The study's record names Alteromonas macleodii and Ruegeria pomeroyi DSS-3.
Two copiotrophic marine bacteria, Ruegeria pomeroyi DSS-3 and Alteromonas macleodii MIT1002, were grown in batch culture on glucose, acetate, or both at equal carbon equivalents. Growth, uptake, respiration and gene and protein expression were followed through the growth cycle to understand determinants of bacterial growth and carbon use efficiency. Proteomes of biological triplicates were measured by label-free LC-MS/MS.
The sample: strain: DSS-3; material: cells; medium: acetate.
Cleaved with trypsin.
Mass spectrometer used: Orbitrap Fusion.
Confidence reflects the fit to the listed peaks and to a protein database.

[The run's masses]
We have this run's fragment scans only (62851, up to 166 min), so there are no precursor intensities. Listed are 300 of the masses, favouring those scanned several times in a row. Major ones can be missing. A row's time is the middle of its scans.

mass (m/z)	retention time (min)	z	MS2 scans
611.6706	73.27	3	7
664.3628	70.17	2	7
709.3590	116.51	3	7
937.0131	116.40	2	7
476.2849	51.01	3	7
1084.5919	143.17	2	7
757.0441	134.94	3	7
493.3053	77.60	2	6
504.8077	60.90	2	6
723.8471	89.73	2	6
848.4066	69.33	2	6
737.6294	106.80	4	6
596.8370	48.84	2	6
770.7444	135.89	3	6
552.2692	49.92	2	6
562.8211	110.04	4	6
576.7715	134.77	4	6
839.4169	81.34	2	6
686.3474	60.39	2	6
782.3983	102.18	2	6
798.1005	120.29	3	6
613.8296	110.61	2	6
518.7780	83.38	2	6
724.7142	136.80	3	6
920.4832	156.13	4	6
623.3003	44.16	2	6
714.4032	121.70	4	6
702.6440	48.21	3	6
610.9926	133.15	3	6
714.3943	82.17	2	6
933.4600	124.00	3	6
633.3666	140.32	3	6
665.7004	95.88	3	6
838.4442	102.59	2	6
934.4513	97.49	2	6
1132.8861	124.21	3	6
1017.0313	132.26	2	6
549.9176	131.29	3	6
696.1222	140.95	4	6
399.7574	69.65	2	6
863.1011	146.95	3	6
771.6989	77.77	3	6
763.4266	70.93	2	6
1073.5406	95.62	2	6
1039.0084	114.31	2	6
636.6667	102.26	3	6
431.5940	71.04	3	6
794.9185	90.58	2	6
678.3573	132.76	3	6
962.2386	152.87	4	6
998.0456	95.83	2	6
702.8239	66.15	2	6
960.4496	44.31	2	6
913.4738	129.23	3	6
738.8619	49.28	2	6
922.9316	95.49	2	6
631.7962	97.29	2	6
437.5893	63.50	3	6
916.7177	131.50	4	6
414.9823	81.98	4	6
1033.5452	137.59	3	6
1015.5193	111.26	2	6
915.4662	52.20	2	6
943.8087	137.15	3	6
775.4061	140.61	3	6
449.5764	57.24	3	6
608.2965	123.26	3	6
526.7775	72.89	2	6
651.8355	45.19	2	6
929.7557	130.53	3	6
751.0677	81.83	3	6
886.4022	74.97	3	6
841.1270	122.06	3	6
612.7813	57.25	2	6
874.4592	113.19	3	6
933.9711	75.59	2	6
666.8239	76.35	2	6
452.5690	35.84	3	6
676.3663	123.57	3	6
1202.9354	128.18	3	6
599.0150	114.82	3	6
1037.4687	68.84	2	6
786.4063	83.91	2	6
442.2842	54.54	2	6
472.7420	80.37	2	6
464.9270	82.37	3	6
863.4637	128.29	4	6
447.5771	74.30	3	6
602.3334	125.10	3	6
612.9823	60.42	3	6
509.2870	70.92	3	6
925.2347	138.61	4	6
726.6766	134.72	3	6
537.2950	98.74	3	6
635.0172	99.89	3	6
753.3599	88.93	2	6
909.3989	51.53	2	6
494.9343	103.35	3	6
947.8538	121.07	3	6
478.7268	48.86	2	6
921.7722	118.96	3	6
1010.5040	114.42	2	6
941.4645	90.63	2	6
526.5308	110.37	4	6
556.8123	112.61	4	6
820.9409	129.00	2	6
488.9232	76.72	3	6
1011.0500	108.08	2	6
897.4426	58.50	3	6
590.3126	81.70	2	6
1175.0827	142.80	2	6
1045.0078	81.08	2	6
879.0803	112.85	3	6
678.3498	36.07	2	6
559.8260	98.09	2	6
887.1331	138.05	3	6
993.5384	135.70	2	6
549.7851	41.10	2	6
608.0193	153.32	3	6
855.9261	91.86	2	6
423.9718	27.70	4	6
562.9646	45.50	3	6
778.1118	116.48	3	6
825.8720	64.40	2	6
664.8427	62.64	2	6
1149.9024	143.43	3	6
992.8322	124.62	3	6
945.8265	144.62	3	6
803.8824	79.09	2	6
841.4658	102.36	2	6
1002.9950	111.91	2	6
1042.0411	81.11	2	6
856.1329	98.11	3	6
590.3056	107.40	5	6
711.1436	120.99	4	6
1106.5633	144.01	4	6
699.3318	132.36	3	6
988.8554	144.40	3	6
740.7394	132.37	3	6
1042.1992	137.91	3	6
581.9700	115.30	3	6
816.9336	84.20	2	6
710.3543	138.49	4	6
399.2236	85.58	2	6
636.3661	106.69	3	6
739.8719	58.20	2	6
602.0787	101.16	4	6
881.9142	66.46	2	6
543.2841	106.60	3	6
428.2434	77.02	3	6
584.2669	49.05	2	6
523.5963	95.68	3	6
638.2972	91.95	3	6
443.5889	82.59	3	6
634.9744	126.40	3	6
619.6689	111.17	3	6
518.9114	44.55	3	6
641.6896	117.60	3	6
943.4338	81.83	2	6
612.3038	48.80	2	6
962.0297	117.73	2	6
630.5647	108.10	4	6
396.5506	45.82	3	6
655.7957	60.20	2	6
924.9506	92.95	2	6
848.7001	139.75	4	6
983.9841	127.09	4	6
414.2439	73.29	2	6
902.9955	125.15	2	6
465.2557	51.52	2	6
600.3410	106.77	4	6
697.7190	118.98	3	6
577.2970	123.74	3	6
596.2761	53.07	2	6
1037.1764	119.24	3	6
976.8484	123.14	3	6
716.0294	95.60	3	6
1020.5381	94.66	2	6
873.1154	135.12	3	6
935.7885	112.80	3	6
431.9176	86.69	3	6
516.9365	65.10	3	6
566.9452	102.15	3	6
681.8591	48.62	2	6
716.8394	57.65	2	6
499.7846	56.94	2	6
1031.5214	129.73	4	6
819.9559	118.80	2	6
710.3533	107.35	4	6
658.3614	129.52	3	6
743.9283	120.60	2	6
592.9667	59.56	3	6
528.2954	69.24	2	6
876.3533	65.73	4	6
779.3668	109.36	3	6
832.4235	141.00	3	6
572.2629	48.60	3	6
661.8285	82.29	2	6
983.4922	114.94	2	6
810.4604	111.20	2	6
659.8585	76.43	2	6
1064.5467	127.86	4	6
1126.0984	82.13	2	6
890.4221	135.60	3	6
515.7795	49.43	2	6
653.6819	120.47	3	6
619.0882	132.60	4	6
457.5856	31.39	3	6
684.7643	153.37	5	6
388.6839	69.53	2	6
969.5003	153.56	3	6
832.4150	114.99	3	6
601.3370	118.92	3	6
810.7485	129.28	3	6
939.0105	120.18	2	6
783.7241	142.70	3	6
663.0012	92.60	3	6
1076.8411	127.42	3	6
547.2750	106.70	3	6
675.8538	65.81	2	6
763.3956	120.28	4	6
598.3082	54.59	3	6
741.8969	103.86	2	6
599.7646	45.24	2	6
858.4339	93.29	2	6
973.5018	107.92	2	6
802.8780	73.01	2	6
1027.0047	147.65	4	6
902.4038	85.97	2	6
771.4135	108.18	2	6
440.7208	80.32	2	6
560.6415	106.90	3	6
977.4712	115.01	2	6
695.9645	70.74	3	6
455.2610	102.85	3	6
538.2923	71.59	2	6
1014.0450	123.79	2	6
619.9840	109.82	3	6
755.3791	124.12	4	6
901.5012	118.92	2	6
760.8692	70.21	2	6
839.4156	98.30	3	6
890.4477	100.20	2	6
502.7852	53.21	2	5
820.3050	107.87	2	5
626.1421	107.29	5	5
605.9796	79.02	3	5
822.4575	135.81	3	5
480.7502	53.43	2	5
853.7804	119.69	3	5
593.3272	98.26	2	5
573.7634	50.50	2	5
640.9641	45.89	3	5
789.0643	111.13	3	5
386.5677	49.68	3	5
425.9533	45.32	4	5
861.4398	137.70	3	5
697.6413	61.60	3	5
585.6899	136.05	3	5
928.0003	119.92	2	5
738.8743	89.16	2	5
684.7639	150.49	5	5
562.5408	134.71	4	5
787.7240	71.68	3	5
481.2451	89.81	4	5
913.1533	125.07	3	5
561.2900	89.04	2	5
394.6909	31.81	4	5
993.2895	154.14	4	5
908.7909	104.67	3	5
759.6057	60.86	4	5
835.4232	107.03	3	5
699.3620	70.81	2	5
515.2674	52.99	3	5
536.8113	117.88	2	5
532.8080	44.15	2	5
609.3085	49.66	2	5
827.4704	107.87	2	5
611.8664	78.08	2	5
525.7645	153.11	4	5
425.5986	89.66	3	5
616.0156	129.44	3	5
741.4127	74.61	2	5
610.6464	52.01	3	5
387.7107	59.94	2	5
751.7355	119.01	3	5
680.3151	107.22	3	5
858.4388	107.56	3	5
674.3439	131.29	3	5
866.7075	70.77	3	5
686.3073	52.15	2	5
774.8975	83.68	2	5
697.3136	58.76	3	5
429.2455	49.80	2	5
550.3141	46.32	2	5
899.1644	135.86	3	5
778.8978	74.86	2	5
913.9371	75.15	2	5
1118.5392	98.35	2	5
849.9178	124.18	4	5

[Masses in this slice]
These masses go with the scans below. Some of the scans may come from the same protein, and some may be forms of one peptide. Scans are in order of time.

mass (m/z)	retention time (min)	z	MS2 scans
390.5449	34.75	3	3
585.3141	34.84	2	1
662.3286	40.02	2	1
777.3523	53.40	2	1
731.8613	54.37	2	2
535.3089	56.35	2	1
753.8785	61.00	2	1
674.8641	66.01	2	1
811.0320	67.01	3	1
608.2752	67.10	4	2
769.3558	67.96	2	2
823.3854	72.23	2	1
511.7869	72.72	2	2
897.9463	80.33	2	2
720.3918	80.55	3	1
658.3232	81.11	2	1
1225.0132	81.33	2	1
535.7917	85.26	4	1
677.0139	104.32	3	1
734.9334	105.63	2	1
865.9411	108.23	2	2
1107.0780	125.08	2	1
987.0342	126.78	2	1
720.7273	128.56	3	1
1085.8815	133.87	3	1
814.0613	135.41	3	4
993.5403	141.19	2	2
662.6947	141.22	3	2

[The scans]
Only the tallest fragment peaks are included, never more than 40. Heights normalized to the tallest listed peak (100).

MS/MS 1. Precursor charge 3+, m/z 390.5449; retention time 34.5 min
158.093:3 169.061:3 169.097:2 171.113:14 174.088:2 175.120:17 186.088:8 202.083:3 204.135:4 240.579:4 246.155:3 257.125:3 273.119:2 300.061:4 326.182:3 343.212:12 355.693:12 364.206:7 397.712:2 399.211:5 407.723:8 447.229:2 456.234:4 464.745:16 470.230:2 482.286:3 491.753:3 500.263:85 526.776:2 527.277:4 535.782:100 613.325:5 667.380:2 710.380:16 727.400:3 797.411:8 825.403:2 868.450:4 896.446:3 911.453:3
Ranked matches:
- VAANSPMRPAR | 0.99
From: Chromosomal replication initiator protein DnaA (dnaA, Q5LWV4)
Assignments:
y1-NH3: 158.09
internal PA: 169.10
b2: 171.11
internal NS-CO: 174.09
y1: 175.12
internal AN: 186.09
internal NS: 202.08
y2: 246.16
internal AAN: 257.13
internal ANS: 273.12
y3-NH3: 326.18
y3: 343.21
y6-NH3++: 355.69
y6++: 364.21
y7-NH3++: 399.21
y7++: 407.72
y8-NH3++: 456.23
y8++: 464.75
y4-NH3: 482.29
y9-NH3++: 491.75
y9++: 500.26
y10-H2O++: 526.78
y10++: 535.78
y5-NH3: 613.33
y6-NH3: 710.38
y6: 727.40
y7-NH3: 797.41
y8-NH3: 911.45

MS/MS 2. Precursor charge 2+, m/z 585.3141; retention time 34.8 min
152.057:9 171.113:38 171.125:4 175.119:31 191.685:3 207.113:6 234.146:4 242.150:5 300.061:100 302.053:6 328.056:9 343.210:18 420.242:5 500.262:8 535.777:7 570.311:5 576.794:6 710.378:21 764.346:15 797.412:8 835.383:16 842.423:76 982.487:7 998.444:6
The same neutral mass as scan 1, at another charge and at about the same time. Recurring here: scan 1's b2, y1, y3, y9++ and y10++.
Ranked matches:
- VAANSPMRPAR | 0.99
From: Chromosomal replication initiator protein DnaA (dnaA, Q5LWV4)
Assignments:
b2: 171.11
y1: 175.12
b3: 242.15
y3: 343.21
y9++: 500.26
y10++: 535.78
y6-NH3: 710.38
y7-NH3: 797.41
y9-NH3: 982.49

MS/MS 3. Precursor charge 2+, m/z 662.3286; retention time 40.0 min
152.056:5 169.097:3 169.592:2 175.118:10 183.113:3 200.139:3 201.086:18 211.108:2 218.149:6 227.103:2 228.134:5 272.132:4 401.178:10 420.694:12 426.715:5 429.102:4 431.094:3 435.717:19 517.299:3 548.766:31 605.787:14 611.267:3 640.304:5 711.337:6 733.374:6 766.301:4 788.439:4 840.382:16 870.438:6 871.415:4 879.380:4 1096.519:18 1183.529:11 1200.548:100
Ranked matches:
- INPEHSEGEIAK | 0.99
From: Carboxynorspermidine/carboxyspermidine decarboxylase (nspC, Q5LVU5)
Assignments:
a2: 200.14
b2-NH3: 211.11
y2: 218.15
b2: 228.13
y8-H2O++: 426.72
y8++: 435.72
y5: 517.30
y10++: 548.77
y11++: 605.79
y7: 733.37
y8: 870.44
y10: 1096.52

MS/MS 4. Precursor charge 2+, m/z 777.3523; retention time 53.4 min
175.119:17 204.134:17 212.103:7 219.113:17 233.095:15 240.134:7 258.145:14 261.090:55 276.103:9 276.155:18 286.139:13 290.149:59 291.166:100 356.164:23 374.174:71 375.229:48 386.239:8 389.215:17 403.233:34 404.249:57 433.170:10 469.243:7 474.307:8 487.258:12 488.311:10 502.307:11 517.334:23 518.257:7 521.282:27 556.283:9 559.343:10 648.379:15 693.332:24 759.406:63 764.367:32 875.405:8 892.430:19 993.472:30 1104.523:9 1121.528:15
Ranked matches:
- ADVM(+15.99)QTQAGDAGAFR | 0.99
From: Carboxynorspermidine/carboxyspermidine decarboxylase (nspC, Q5LVU5)
Assignments:
y1: 175.12
a3: 258.15
b3: 286.14
y8-NH3++: 374.17
b4: 433.17
y5: 521.28
y7: 693.33
y8: 764.37
y9-NH3: 875.41
y9: 892.43
y10: 993.47
y11: 1121.53

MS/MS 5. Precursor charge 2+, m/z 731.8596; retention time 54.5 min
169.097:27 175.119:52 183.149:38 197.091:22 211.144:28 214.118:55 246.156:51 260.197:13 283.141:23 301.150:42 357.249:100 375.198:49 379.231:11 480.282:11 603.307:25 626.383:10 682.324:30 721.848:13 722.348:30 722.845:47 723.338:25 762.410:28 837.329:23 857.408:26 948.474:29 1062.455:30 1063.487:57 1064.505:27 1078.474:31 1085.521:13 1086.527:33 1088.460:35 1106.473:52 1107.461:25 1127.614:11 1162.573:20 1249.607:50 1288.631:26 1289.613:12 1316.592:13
Ranked matches:
- SVNVLLSDEEMAR | 0.55
- something unlisted | 0.45
From: Dihydroxy-acid dehydratase, putative (SPOA0332, Q5LKP9), if the peptide is right
Assignments:
b2-H2O: 169.10
y1: 175.12
y2: 246.16
b3-H2O: 283.14
b3: 301.15
b6: 626.38
y7: 837.33
b10: 1086.53
y10: 1162.57
Probably mixed in: RAEGIQSDLDEAR/2 at m/z 730.36, with y3 375.20, y5 603.31, b8 857.41, b10 1085.52

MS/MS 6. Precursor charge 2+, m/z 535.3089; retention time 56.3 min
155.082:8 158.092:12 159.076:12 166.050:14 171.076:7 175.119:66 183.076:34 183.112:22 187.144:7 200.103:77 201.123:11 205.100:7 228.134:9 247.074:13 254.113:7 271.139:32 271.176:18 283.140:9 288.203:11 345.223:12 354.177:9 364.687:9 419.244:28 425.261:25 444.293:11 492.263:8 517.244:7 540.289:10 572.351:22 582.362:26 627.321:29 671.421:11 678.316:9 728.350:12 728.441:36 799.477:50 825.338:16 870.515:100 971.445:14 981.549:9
Ranked matches:
- AQAAGVQVGLR | 0.99
From: Carboxynorspermidine/carboxyspermidine decarboxylase (nspC, Q5LVU5)
Assignments:
y1-NH3: 158.09
y1: 175.12
b2-NH3: 183.08
b2: 200.10
internal VQ: 228.13
b3-NH3: 254.11
b3: 271.14
y2-NH3: 271.18
y2: 288.20
y3: 345.22
y4: 444.29
y5: 572.35
y6: 671.42
y7: 728.44
y8: 799.48
y9: 870.52
y10-NH3: 981.55

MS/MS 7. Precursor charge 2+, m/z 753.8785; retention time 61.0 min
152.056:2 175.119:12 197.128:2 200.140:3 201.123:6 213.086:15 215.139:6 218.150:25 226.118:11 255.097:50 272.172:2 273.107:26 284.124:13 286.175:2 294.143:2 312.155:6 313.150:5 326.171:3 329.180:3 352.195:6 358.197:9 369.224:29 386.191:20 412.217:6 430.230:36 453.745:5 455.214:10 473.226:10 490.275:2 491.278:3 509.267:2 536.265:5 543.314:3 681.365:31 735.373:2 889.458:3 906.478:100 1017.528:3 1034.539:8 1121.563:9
Ranked matches:
- (+42.01)-TELSQPQPTNPPR | 0.99
From: Peptide/nickel/opine uptake family ABC transporter, permease protein (SPO2816, Q5LPN2)
Assignments:
y1: 175.12
internal LS: 201.12
internal QP: 226.12
b2-H2O: 255.10
y2: 272.17
b2: 273.11
internal SQP: 313.15
internal LSQ: 329.18
y3-NH3: 352.20
a3: 358.20
y3: 369.22
b3: 386.19
y8++: 453.75
b4-H2O: 455.21
b4: 473.23
y6: 681.37
y8-NH3: 889.46
y8: 906.48
y9: 1034.54
y10: 1121.56

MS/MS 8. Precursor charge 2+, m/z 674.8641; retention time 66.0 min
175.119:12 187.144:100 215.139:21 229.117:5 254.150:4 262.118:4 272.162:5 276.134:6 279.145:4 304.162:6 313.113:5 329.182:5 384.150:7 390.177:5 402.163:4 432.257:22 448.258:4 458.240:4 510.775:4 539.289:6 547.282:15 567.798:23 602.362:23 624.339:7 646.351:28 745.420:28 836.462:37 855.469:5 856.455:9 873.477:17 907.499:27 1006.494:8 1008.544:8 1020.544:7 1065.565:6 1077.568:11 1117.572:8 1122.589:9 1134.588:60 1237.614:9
Ranked matches:
- TLGGFQVVDREK | 0.99
From: SapC protein, putative (SPO2717, Q5LPX9)
Assignments:
a2: 187.14
b2: 215.14
b3-H2O: 254.15
internal GGF: 262.12
b3: 272.16
internal FQ: 276.13
b4: 329.18
internal GGFQ: 390.18
y3: 432.26
b5-H2O: 458.24
y8++: 510.78
y9++: 539.29
y4: 547.28
y10++: 567.80
y11++: 624.34
y5: 646.35
y6: 745.42
y7-H2O: 855.47
y7-NH3: 856.46
y7: 873.48
y8: 1020.54
y9: 1077.57
y10-NH3: 1117.57
y10: 1134.59
Probably mixed in: LDGGTAYAGGVITR/2 at m/z 675.85, with y1 175.12, b2 229.12, y6 602.36, y8 836.46, y9 907.50, y10 1008.54, y11 1065.57, y12 1122.59, y13 1237.61

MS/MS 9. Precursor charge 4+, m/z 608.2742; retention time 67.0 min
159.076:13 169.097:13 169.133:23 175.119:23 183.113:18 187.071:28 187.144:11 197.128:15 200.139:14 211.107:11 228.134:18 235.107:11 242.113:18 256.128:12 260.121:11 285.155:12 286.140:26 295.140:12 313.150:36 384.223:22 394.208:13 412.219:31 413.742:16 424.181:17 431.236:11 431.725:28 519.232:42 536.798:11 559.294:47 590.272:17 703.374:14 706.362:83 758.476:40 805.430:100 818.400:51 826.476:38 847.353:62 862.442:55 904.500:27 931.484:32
Ranked matches:
- INPEHSEGEIAKYDPC(+57.02)APC(+57.02)SR | 0.90
From: Carboxynorspermidine/carboxyspermidine decarboxylase (nspC, Q5LVU5)
Assignments:
y1: 175.12
a2: 200.14
b2-NH3: 211.11
b2: 228.13
y4++: 260.12
y7++: 424.18
y4: 519.23
y5: 590.27
y7: 847.35
Probably mixed in: SGPAVVFGAGGAAR/2 at m/z 608.82, with b3 242.11, b4 313.15, b5 412.22, y5 431.24, y7 559.29, y8 706.36, y9 805.43, y10 904.50

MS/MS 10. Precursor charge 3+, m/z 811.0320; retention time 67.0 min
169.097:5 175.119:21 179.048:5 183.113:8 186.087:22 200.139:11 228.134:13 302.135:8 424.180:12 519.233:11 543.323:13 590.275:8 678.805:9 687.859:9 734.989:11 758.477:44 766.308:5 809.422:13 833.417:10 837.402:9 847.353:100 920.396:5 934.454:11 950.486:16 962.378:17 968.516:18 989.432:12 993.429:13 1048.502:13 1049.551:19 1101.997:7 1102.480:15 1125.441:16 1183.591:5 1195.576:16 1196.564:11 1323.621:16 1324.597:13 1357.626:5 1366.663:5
Ranked matches:
- INPEHSEGEIAKYDPC(+57.02)APC(+57.02)SR selected as M+1 | 0.99
From: Carboxynorspermidine/carboxyspermidine decarboxylase (nspC, Q5LVU5)
Assignments:
internal AP: 169.10
y1: 175.12
a2: 200.14
b2: 228.13
y7++: 424.18
y4: 519.23
y5: 590.28
y19+++: 734.99
y7: 847.35
y16++: 920.40
y8: 962.38
b9: 993.43
y9: 1125.44

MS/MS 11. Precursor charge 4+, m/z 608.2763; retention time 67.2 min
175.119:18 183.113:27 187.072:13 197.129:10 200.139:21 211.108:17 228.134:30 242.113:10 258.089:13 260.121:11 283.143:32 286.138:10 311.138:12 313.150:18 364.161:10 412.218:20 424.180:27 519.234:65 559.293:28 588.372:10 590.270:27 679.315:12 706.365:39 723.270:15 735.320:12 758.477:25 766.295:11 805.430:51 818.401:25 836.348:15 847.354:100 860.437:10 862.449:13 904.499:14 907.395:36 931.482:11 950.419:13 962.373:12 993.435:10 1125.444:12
Same precursor as scan 9 and at about the same time. The peaks in common include scan 9's b2, y1, y4, y4++, y5, y7 and y7++.
Ranked matches:
- INPEHSEGEIAKYDPC(+57.02)APC(+57.02)SR | 0.90
From: Carboxynorspermidine/carboxyspermidine decarboxylase (nspC, Q5LVU5)
Assignments:
y1: 175.12
internal EG: 187.07
a2: 200.14
b2-NH3: 211.11
b2: 228.13
internal PC(+57.02): 258.09
y4++: 260.12
internal PEH: 364.16
y7++: 424.18
y4: 519.23
y5: 590.27
y7: 847.35
y8: 962.37
b9: 993.44
y9: 1125.44
Probably mixed in: SGPAVVFGAGGAAR/2 at m/z 608.82, with b3 242.11, b4 313.15, b5 412.22, y7 559.29, y8 706.37, y9 805.43, y10 904.50

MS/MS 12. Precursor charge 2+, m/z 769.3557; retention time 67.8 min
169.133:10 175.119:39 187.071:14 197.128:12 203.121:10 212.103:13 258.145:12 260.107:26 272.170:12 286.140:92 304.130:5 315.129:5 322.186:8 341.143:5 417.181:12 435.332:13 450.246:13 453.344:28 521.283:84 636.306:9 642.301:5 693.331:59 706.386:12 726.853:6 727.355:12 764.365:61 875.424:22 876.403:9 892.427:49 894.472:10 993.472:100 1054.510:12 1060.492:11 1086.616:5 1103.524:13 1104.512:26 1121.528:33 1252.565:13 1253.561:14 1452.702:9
Compared with scan 4, this peptide measures about 15.99 Da lighter. The peaks in common include scan 4's b3, y1, y5, y7, y8, y9, y10 and y11. Shifted by that mass: scan 4's b4 to 417.18.
Ranked matches:
- ADVMQTQAGDAGAFR | 0.99
From: Carboxynorspermidine/carboxyspermidine decarboxylase (nspC, Q5LVU5)
Assignments:
y1: 175.12
b2: 187.07
a3: 258.15
internal MQ: 260.11
b3: 286.14
internal AGDA: 315.13
y2: 322.19
b4: 417.18
y4: 450.25
y5: 521.28
y6: 636.31
y7: 693.33
y8: 764.37
y9: 892.43
y10: 993.47
y11-H2O: 1103.52
y11-NH3: 1104.51
y11: 1121.53
y12: 1252.57
y12 M+1: 1253.56

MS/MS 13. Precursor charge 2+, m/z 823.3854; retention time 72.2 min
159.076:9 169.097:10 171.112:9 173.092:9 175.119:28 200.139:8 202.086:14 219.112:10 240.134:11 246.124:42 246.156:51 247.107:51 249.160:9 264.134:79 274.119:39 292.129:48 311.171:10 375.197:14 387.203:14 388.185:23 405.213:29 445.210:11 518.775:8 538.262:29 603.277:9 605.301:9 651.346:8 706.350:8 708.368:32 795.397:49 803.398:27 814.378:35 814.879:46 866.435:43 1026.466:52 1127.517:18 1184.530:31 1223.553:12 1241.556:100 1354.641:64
Ranked matches:
- QYLGGTC(+57.02)ASGIYEAR | 0.99
From: Carboxynorspermidine/carboxyspermidine decarboxylase (nspC, Q5LVU5)
Assignments:
internal GT: 159.08
internal LG: 171.11
y1: 175.12
y2: 246.16
a2: 264.13
b2-H2O: 274.12
b2: 292.13
y3: 375.20
b3-H2O: 387.20
b3-NH3: 388.19
b3: 405.21
b4-NH3: 445.21
y4: 538.26
b6-NH3: 603.28
y5: 651.35
y6: 708.37
y7: 795.40
parent-H2O++: 814.38
parent-NH3++: 814.88
y8: 866.44
y9: 1026.47
y10: 1127.52
y11: 1184.53
y12-H2O: 1223.55
y12: 1241.56
y13: 1354.64

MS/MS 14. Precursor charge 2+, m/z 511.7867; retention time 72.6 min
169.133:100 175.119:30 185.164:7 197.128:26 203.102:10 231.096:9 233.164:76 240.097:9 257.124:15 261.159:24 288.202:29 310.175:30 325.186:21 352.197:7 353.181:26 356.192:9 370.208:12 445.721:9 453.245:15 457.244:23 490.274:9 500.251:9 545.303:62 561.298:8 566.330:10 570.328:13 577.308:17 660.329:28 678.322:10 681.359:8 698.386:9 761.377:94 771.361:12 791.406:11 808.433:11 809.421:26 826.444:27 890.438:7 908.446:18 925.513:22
Ranked matches:
- PVQQLFYK | 0.99
From: SapC protein, putative (SPO2717, Q5LPX9)
Assignments:
a2: 169.13
b2: 197.13
y2: 310.18
b3: 325.19
internal VQQ: 356.19
internal QQL: 370.21
b4: 453.25
y3: 457.24
b5: 566.33
y4: 570.33
y5-NH3: 681.36
y5: 698.39
y6-NH3: 809.42
y6: 826.44
y7: 925.51
Probably mixed in: LFTDGAELR/2 at m/z 511.27, with y1 175.12, b2 261.16, y2 288.20, y5 545.30, y6 660.33, y7 761.38, y8 908.45

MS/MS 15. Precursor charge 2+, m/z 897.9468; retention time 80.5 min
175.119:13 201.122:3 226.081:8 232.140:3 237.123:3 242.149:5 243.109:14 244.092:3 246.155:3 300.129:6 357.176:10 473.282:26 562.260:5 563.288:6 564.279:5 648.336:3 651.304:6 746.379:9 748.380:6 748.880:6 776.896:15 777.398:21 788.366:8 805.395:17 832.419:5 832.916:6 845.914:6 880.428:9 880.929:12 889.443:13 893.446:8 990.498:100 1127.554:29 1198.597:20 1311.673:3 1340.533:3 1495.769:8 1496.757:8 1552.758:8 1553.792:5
Ranked matches:
- NQGPSLAHPFGTDQLGR | 0.99
From: Peptide/nickel/opine uptake family ABC transporter, permease protein (SPO2816, Q5LPN2)
Assignments:
y1: 175.12
internal SL: 201.12
b2-NH3: 226.08
y2: 232.14
internal QL: 242.15
b2: 243.11
internal DQ: 244.09
b3: 300.13
internal DQL: 357.18
y4: 473.28
y10++: 564.28
b7-NH3: 651.30
y7: 746.38
y14++: 748.38
y14++ M+1: 748.88
y15++: 776.90
a8: 777.40
b8-NH3: 788.37
b8: 805.40
y16-NH3++: 832.42
y16-NH3++ M+1: 832.92
parent-NH3++: 889.44
y8: 893.45
y9: 990.50
y10: 1127.55
y11: 1198.60
y12: 1311.67
y14: 1495.77

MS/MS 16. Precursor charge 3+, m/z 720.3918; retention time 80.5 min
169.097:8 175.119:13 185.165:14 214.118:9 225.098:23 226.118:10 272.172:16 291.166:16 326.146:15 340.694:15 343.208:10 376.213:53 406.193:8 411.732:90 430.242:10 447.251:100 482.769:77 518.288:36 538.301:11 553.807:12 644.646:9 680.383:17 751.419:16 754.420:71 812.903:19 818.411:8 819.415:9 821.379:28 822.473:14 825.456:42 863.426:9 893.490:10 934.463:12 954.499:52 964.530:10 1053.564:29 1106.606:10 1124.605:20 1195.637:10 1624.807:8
Ranked matches:
- AARPAAAAAAAAAAVEAPQVSAPR | 0.99
From: Chromosomal replication initiator protein DnaA (dnaA, Q5LWV4)
Assignments:
internal PA: 169.10
y1: 175.12
internal AAA: 214.12
internal PQ: 226.12
y2: 272.17
b8++: 340.69
y3: 343.21
b9++: 376.21
b10++: 411.73
y4: 430.24
b11++: 447.25
b12++: 482.77
b13++: 518.29
b14++: 553.81
b8: 680.38
b9: 751.42
y7: 754.42
y8: 825.46
b11: 893.49
y9: 954.50
b12: 964.53
y10: 1053.56
b14: 1106.61
y11: 1124.61
y12: 1195.64
Probably mixed in: IVSHTPIEVDHLGQVMDSGK/3 at m/z 721.37, with y3 291.17, y4 406.19, b5 538.30, y8 821.38, y9 934.46, y15 1624.81

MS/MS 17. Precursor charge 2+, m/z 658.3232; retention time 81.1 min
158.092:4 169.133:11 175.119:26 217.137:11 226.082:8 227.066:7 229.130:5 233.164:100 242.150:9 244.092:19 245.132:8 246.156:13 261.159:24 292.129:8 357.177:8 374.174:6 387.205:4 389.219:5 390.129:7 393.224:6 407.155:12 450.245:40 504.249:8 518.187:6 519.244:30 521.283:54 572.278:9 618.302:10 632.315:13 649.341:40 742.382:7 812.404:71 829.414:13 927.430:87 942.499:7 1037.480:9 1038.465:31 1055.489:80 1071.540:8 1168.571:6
Ranked matches:
- FLQDYQAGFAR | 0.99
From: SapC protein, putative (SPO2717, Q5LPX9)
Assignments:
y1-NH3: 158.09
y1: 175.12
y2-NH3: 229.13
a2: 233.16
internal LQ: 242.15
internal QD: 244.09
y2: 246.16
b2: 261.16
internal YQ: 292.13
internal LQD: 357.18
b3: 389.22
y3: 393.22
internal QDY: 407.16
y4: 450.25
b4: 504.25
y9-H2O++: 519.24
y5: 521.28
y6-NH3: 632.32
y6: 649.34
y7: 812.40
y8: 927.43
y9-H2O: 1037.48
y9-NH3: 1038.47
y9: 1055.49
y10: 1168.57

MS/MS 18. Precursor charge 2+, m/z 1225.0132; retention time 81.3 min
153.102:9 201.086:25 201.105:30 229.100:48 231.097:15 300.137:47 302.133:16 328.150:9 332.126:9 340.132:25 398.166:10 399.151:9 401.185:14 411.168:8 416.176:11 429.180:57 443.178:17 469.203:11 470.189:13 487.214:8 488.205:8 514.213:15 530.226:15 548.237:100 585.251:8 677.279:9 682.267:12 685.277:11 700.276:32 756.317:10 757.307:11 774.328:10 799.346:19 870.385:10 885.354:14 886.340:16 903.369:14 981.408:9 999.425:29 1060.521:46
Ranked matches:
- ANTEASEAEPETDAADVAEPMAET | 0.90
From: SapC protein, putative (SPO2717, Q5LPX9)
Assignments:
y2-H2O: 231.10
internal PMA: 300.14
y3-H2O: 302.13
internal PET: 328.15
internal MAE: 332.13
b4-H2O: 398.17
b4-NH3: 399.15
b4: 416.18
internal AEPM: 429.18
internal PETD: 443.18
b5-H2O: 469.20
b5-NH3: 470.19
b5: 487.21
internal PETDA: 514.21
y5-H2O: 530.23
y5: 548.24
internal PETDAA: 585.25
y6: 677.28
b7-H2O: 685.28
b8-H2O: 756.32
b8: 774.33
b9-H2O: 885.35
b9-NH3: 886.34
b9: 903.37

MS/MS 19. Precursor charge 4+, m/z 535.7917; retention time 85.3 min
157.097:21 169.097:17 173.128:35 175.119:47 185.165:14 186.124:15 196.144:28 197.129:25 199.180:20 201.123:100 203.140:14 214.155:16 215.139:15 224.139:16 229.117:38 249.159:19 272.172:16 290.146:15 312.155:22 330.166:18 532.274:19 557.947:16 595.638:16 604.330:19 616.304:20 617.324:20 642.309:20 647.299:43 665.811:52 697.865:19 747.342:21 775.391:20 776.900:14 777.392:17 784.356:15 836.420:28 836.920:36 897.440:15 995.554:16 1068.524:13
Ranked matches:
- QIIISADRAPGEIKDLEDR selected as M+1 | 0.90
From: Chromosomal replication initiator protein DnaA (dnaA, Q5LWV4)
Assignments:
y1: 175.12
a2: 214.16
b2-H2O: 224.14
y2: 290.15
y4: 532.27
y15+++: 557.95
y16+++: 595.64
b12-H2O++: 617.32
y5: 647.30
y6: 775.39
y15++: 836.42
y15++ M+1: 836.92

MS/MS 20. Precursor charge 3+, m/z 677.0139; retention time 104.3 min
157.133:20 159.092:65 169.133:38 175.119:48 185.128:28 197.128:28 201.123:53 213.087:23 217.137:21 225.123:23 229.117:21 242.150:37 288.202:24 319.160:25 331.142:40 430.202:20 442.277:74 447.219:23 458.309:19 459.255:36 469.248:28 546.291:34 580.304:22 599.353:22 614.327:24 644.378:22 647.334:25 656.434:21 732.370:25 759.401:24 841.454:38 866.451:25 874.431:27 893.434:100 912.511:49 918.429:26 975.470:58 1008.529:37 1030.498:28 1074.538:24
Ranked matches:
- LQC(+57.02)GLVVDLHPTDYELR selected as M+1 | 0.90
From: Chromosomal replication initiator protein DnaA (dnaA, Q5LWV4)
Assignments:
y1: 175.12
b2-NH3: 225.12
b2: 242.15
y2: 288.20
internal C(+57.02)GL: 331.14
y7++: 447.22
y4: 580.30
y7: 893.43
y8: 1030.50

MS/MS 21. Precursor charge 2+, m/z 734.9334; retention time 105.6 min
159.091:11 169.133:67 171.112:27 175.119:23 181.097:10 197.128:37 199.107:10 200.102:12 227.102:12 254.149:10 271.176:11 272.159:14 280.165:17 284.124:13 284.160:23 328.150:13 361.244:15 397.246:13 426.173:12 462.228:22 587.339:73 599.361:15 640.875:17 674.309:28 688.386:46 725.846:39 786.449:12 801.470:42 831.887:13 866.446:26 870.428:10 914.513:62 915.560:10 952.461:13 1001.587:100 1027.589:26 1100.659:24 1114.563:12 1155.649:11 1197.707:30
Ranked matches:
- LGTPVSLLTPETLK | 0.99
From: Carboxynorspermidine/carboxyspermidine decarboxylase (nspC, Q5LVU5)
Assignments:
internal PV-CO: 169.13
b2: 171.11
internal TP-H2O: 181.10
internal PV: 197.13
internal TP: 199.11
internal PE: 227.10
b3-H2O: 254.15
b3: 272.16
internal PVS: 284.16
internal TPE: 328.15
y3: 361.24
internal PVSL: 397.25
y5: 587.34
y11++: 599.36
y12-H2O++: 640.88
y6: 688.39
y7: 801.47
y9: 1001.59
y10: 1100.66
y11: 1197.71

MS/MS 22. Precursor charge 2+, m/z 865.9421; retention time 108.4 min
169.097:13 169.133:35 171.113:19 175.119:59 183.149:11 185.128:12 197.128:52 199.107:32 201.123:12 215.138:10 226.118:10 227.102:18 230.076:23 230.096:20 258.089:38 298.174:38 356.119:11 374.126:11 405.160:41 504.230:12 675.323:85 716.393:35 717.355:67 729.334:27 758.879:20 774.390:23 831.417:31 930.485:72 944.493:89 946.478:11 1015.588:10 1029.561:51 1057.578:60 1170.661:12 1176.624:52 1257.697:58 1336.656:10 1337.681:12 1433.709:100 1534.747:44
Ranked matches:
- VPTPC(+57.02)FVVDEVAIER | 0.99
From: Carboxynorspermidine/carboxyspermidine decarboxylase (nspC, Q5LVU5)
Assignments:
a2: 169.13
internal VA: 171.11
y1: 175.12
internal AI: 185.13
b2: 197.13
internal PT: 199.11
internal PC(+57.02)-CO: 230.10
internal PC(+57.02): 258.09
b3: 298.17
internal PC(+57.02)F: 405.16
internal PC(+57.02)FV: 504.23
y6: 716.39
y12++: 717.36
y13-H2O++: 758.88
y7: 831.42
y8: 930.49
y9: 1029.56
y10: 1176.62
y11: 1336.66
y12: 1433.71
y13: 1534.75
Probably mixed in: NDSGVSIIGLVPASMNR/2 at m/z 865.45, with b2 230.08, y6 675.32, y7 774.39, y9 944.49, y10 1057.58, y11 1170.66, y12 1257.70

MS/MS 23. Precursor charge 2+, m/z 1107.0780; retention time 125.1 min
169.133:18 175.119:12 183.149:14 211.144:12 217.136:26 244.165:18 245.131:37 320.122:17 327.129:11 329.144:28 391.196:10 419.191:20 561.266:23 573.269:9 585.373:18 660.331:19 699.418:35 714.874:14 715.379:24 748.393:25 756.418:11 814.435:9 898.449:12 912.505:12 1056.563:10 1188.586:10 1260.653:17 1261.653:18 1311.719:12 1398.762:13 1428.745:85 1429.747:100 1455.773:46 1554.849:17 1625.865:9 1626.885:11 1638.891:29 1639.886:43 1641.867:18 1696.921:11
Ranked matches:
- IGFATSRLHVM(+15.99)EALGGPRER | 0.30
- something unlisted | 0.70
From: a variant or close relative of Precorrin-6Y C5,15-methyltransferase (Decarboxylating) (cobL, Q5LPH9), if the peptide is right
Assignments:
y1: 175.12
b13++: 715.38
b13: 1429.75
Probably mixed in: LMVNDPLPAGFEIDNPSLLR/2 at m/z 1106.08, with b2 245.13, b5 573.27, y5 585.37, y6 699.42, y9 1056.56, y11 1260.65, y13 1428.75, y15 1638.89

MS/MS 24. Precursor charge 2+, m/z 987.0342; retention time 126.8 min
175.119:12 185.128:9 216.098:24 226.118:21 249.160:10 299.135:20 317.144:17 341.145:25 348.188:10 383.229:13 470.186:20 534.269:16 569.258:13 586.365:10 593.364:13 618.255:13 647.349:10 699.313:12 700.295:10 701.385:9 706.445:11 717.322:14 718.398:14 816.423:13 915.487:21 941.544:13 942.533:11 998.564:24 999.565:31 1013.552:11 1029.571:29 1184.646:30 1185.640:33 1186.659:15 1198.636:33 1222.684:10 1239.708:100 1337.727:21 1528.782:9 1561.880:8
Ranked matches:
- TNTFNGVPLPTIALWNSK | 0.90
From: Carboxynorspermidine/carboxyspermidine decarboxylase (nspC, Q5LVU5)
Assignments:
internal IA: 185.13
b2: 216.10
b3-H2O: 299.14
b3: 317.14
y3: 348.19
internal PTIA: 383.23
y4: 534.27
internal PLPTIA: 593.36
b6-NH3: 618.26
y5: 647.35
b7-NH3: 717.32
y8-NH3: 915.49
y9: 1029.57
y11-NH3: 1222.68
y11: 1239.71

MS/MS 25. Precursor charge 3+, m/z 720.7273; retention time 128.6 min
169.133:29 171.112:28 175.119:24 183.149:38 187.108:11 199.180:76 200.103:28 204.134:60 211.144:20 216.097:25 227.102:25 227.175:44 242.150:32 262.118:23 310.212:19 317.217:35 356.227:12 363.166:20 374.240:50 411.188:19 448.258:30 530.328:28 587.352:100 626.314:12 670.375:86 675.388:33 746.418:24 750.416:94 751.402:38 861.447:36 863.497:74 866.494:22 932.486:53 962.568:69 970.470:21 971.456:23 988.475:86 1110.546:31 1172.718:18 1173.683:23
Ranked matches:
- VSEGGPVTFNPLVLYGGVGLGK | 0.99
From: Chromosomal replication initiator protein DnaA (dnaA, Q5LWV4)
Assignments:
internal GL: 171.11
internal PL-CO: 183.15
b2: 187.11
y2: 204.13
internal PL: 211.14
internal FN: 262.12
internal PLV: 310.21
y3: 317.22
y4-H2O: 356.23
internal TFN: 363.17
y4: 374.24
y6: 530.33
y7: 587.35
b7: 626.31
y8: 750.42
y9: 863.50
y10: 962.57
b10-H2O: 970.47
b10-NH3: 971.46
b10: 988.48
Probably mixed in: ILEGFKPEYESTVSQQLADAGAVMLGK/4 at m/z 721.12, with b2 227.18, y4 448.26, y7 675.39, y8 746.42, y9 861.45, y10 932.49

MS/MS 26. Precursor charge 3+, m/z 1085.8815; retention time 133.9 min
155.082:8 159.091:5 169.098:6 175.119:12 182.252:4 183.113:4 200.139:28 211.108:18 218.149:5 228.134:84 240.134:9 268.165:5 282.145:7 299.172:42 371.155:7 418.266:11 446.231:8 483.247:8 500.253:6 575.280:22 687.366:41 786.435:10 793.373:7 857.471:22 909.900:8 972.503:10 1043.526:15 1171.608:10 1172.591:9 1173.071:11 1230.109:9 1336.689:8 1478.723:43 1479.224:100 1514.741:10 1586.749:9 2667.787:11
Ranked matches:
- NLAPGMTLLGELERESGDISGAADAVGPDTVAK selected as M+1 | 0.90
From: Feruloyl-CoA synthetase (fcs, Q5LM68)
Assignments:
internal PG: 155.08
internal AP: 169.10
a2: 200.14
b2-NH3: 211.11
y2: 218.15
b2: 228.13
b3-NH3: 282.15
b3: 299.17
internal GPDT: 371.16
y4: 418.27
internal PGMTL: 500.25
y7: 687.37
y8: 786.44
y9: 857.47
y10: 972.50
y11: 1043.53
y13: 1171.61
y30++: 1478.72
y30++ M+1: 1479.22

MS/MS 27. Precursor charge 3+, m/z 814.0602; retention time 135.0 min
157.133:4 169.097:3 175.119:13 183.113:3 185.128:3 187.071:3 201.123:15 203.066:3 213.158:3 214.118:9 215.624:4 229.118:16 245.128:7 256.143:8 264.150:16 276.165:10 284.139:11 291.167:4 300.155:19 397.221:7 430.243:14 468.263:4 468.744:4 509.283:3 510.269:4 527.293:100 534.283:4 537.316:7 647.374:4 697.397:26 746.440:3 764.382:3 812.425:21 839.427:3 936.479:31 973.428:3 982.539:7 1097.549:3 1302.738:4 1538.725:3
Ranked matches:
- SDAPWLSVIGMGEDGLDGLPPASR | 0.90
From: Precorrin-6Y C5,15-methyltransferase (Decarboxylating) (cobL, Q5LPH9)
Assignments:
internal AP: 169.10
y1: 175.12
internal LS-H2O: 183.11
internal DA: 187.07
internal LS: 201.12
b2: 203.07
internal VI: 213.16
y4++: 215.62
internal LD: 229.12
internal PW-CO: 256.14
y5++: 264.15
internal PW: 284.14
internal PWL: 397.22
y4: 430.24
internal APWL: 468.26
y5-H2O: 509.28
y5-NH3: 510.27
y5: 527.29
y7: 697.40
y8: 812.43
y10: 982.54
y11: 1097.55

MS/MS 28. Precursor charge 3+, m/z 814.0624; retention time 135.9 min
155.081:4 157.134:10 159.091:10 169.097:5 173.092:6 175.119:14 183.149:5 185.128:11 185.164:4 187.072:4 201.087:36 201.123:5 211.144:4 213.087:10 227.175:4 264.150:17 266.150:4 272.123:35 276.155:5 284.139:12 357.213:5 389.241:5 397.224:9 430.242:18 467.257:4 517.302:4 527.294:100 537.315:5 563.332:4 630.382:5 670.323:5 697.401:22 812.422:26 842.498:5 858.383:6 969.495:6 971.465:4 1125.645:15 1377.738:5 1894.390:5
The same precursor as scan 27. Recurring here: scan 27's y1, y4, y5, y5++, y7 and y8.
Ranked matches:
- SDAPWLSVIGMGEDGLDGLPPASR | 0.90
From: Precorrin-6Y C5,15-methyltransferase (Decarboxylating) (cobL, Q5LPH9)
Assignments:
imm(W): 159.09
internal AP: 169.10
y1: 175.12
internal LP-CO: 183.15
internal DA: 187.07
internal LS: 201.12
internal LP: 211.14
y5++: 264.15
internal PPA: 266.15
internal PW: 284.14
internal SVIG: 357.21
internal PWL: 397.22
y4: 430.24
y5: 527.29
b6: 670.32
y7: 697.40
y8: 812.42
b9: 969.50

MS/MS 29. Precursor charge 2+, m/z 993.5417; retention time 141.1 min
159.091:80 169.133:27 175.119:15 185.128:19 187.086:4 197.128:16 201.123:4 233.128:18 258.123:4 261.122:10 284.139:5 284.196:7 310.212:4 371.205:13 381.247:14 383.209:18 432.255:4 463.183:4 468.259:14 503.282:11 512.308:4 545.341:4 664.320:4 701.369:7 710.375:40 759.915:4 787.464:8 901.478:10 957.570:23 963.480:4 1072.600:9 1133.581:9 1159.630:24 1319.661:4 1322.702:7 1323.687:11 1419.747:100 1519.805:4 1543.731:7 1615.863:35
Ranked matches:
- IAWPVPYSDGLEILSGLR | 0.99
From: Precorrin-6Y C5,15-methyltransferase (Decarboxylating) (cobL, Q5LPH9)
Assignments:
imm(W): 159.09
internal PV-CO: 169.13
y1: 175.12
b2: 185.13
internal PV: 197.13
internal LS: 201.12
internal PY-CO: 233.13
internal AW: 258.12
internal PY: 261.12
internal WP: 284.14
b3: 371.21
internal WPV: 383.21
y4: 432.26
internal PYSD: 463.18
b4: 468.26
y5: 545.34
y13-H2O++: 701.37
y13++: 710.38
y14++: 759.92
y7: 787.46
y16++: 901.48
y9: 957.57
y10: 1072.60
y11: 1159.63
y12: 1322.70
y13: 1419.75
y15: 1615.86

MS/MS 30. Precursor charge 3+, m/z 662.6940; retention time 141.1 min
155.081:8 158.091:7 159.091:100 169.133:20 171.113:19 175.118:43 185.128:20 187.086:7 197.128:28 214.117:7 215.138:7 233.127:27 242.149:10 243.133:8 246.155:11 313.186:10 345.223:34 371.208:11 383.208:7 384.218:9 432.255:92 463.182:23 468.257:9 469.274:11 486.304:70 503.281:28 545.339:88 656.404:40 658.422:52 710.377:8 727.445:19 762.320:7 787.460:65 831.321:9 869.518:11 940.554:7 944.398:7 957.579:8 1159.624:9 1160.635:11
Same neutral mass as scan 29, at another charge and at about the same time. Shared peaks include scan 29's b4, y1, y4, y5, y7, y9, y11 and y13++.
Ranked matches:
- IAWPVPYSDGLEILSGLR | 0.99
From: Precorrin-6Y C5,15-methyltransferase (Decarboxylating) (cobL, Q5LPH9)
Assignments:
y1-NH3: 158.09
imm(W): 159.09
internal PV-CO: 169.13
internal GL: 171.11
y1: 175.12
b2: 185.13
internal PV: 197.13
internal LE-CO: 215.14
internal LE: 243.13
y3: 345.22
b3: 371.21
internal WPV: 383.21
y4: 432.26
internal PYSD: 463.18
b4: 468.26
y5: 545.34
y6: 658.42
y13++: 710.38
y7: 787.46
y9: 957.58
y11: 1159.62
y11 M+1: 1160.64

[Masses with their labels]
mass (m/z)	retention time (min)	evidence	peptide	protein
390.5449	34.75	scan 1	VAANSPMRPAR	dnaA
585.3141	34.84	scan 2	VAANSPMRPAR	dnaA
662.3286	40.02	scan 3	INPEHSEGEIAK	nspC
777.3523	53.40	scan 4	ADVM(+15.99)QTQAGDAGAFR	nspC
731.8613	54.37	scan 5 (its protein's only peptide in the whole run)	SVNVLLSDEEMAR (uncertain)	Dihydroxy-acid dehydratase, putative (Q5LKP9), if the peptide is right (rests on one peptide)
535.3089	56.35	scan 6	AQAAGVQVGLR	nspC
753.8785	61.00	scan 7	(+42.01)-TELSQPQPTNPPR	Peptide/nickel/opine uptake family ABC transporter, permease protein (Q5LPN2)
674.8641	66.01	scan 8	TLGGFQVVDREK	SapC protein, putative (Q5LPX9)
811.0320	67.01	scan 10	INPEHSEGEIAKYDPC(+57.02)APC(+57.02)SR selected as M+1	nspC
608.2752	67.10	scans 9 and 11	INPEHSEGEIAKYDPC(+57.02)APC(+57.02)SR	nspC
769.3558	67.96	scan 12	ADVMQTQAGDAGAFR	nspC
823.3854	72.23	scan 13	QYLGGTC(+57.02)ASGIYEAR	nspC
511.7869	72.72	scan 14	PVQQLFYK	SapC protein, putative (Q5LPX9)
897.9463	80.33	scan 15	NQGPSLAHPFGTDQLGR	Peptide/nickel/opine uptake family ABC transporter, permease protein (Q5LPN2)
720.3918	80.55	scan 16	AARPAAAAAAAAAAVEAPQVSAPR	dnaA
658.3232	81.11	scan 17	FLQDYQAGFAR	SapC protein, putative (Q5LPX9)
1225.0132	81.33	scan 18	ANTEASEAEPETDAADVAEPMAET	SapC protein, putative (Q5LPX9)
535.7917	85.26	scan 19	QIIISADRAPGEIKDLEDR selected as M+1	dnaA
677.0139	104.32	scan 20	LQC(+57.02)GLVVDLHPTDYELR selected as M+1	dnaA
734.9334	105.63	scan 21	LGTPVSLLTPETLK	nspC
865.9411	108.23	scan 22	VPTPC(+57.02)FVVDEVAIER	nspC
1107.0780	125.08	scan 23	IGFATSRLHVM(+15.99)EALGGPRER (only a guess)	a variant or close relative of cobL, if the peptide is right
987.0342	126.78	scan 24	TNTFNGVPLPTIALWNSK	nspC
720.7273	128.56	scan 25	VSEGGPVTFNPLVLYGGVGLGK	dnaA
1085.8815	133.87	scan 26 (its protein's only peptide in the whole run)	NLAPGMTLLGELERESGDISGAADAVGPDTVAK selected as M+1	fcs (rests on one peptide)
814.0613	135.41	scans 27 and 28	SDAPWLSVIGMGEDGLDGLPPASR	cobL
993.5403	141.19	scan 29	IAWPVPYSDGLEILSGLR	cobL
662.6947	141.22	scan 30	IAWPVPYSDGLEILSGLR	cobL

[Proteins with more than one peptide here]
- Scans 1, 2, 16, 19, 20 and 25: 5 peptides of Chromosomal replication initiator protein DnaA (dnaA, Q5LWV4). These scans cover residues 78-112, 153-174, 259-277 and 282-298 of its 468 residues.
- Scans 3, 4, 6, 9, 10, 11, 12, 13, 21, 22 and 24: 8 peptides of Carboxynorspermidine/carboxyspermidine decarboxylase (nspC, Q5LVU5). These scans cover residues 2-16, 23-37, 71-85, 132-177 and 352-369 of its 389 residues.
- Scans 7 and 15: 2 peptides of Peptide/nickel/opine uptake family ABC transporter, permease protein (SPO2816, Q5LPN2). These scans cover residues 2-14 and 64-80 of its 303 residues.
- Scans 8, 14, 17 and 18: 4 peptides of SapC protein, putative (SPO2717, Q5LPX9). These scans cover residues 2-9, 148-158, 188-199 and 237-260 of its 260 residues.
- Scans 27, 28, 29 and 30: 2 peptides of Precorrin-6Y C5,15-methyltransferase (Decarboxylating) (cobL, Q5LPH9). These scans cover residues 2-25 and 52-69 of its 399 residues. Scan 23 may belong here too.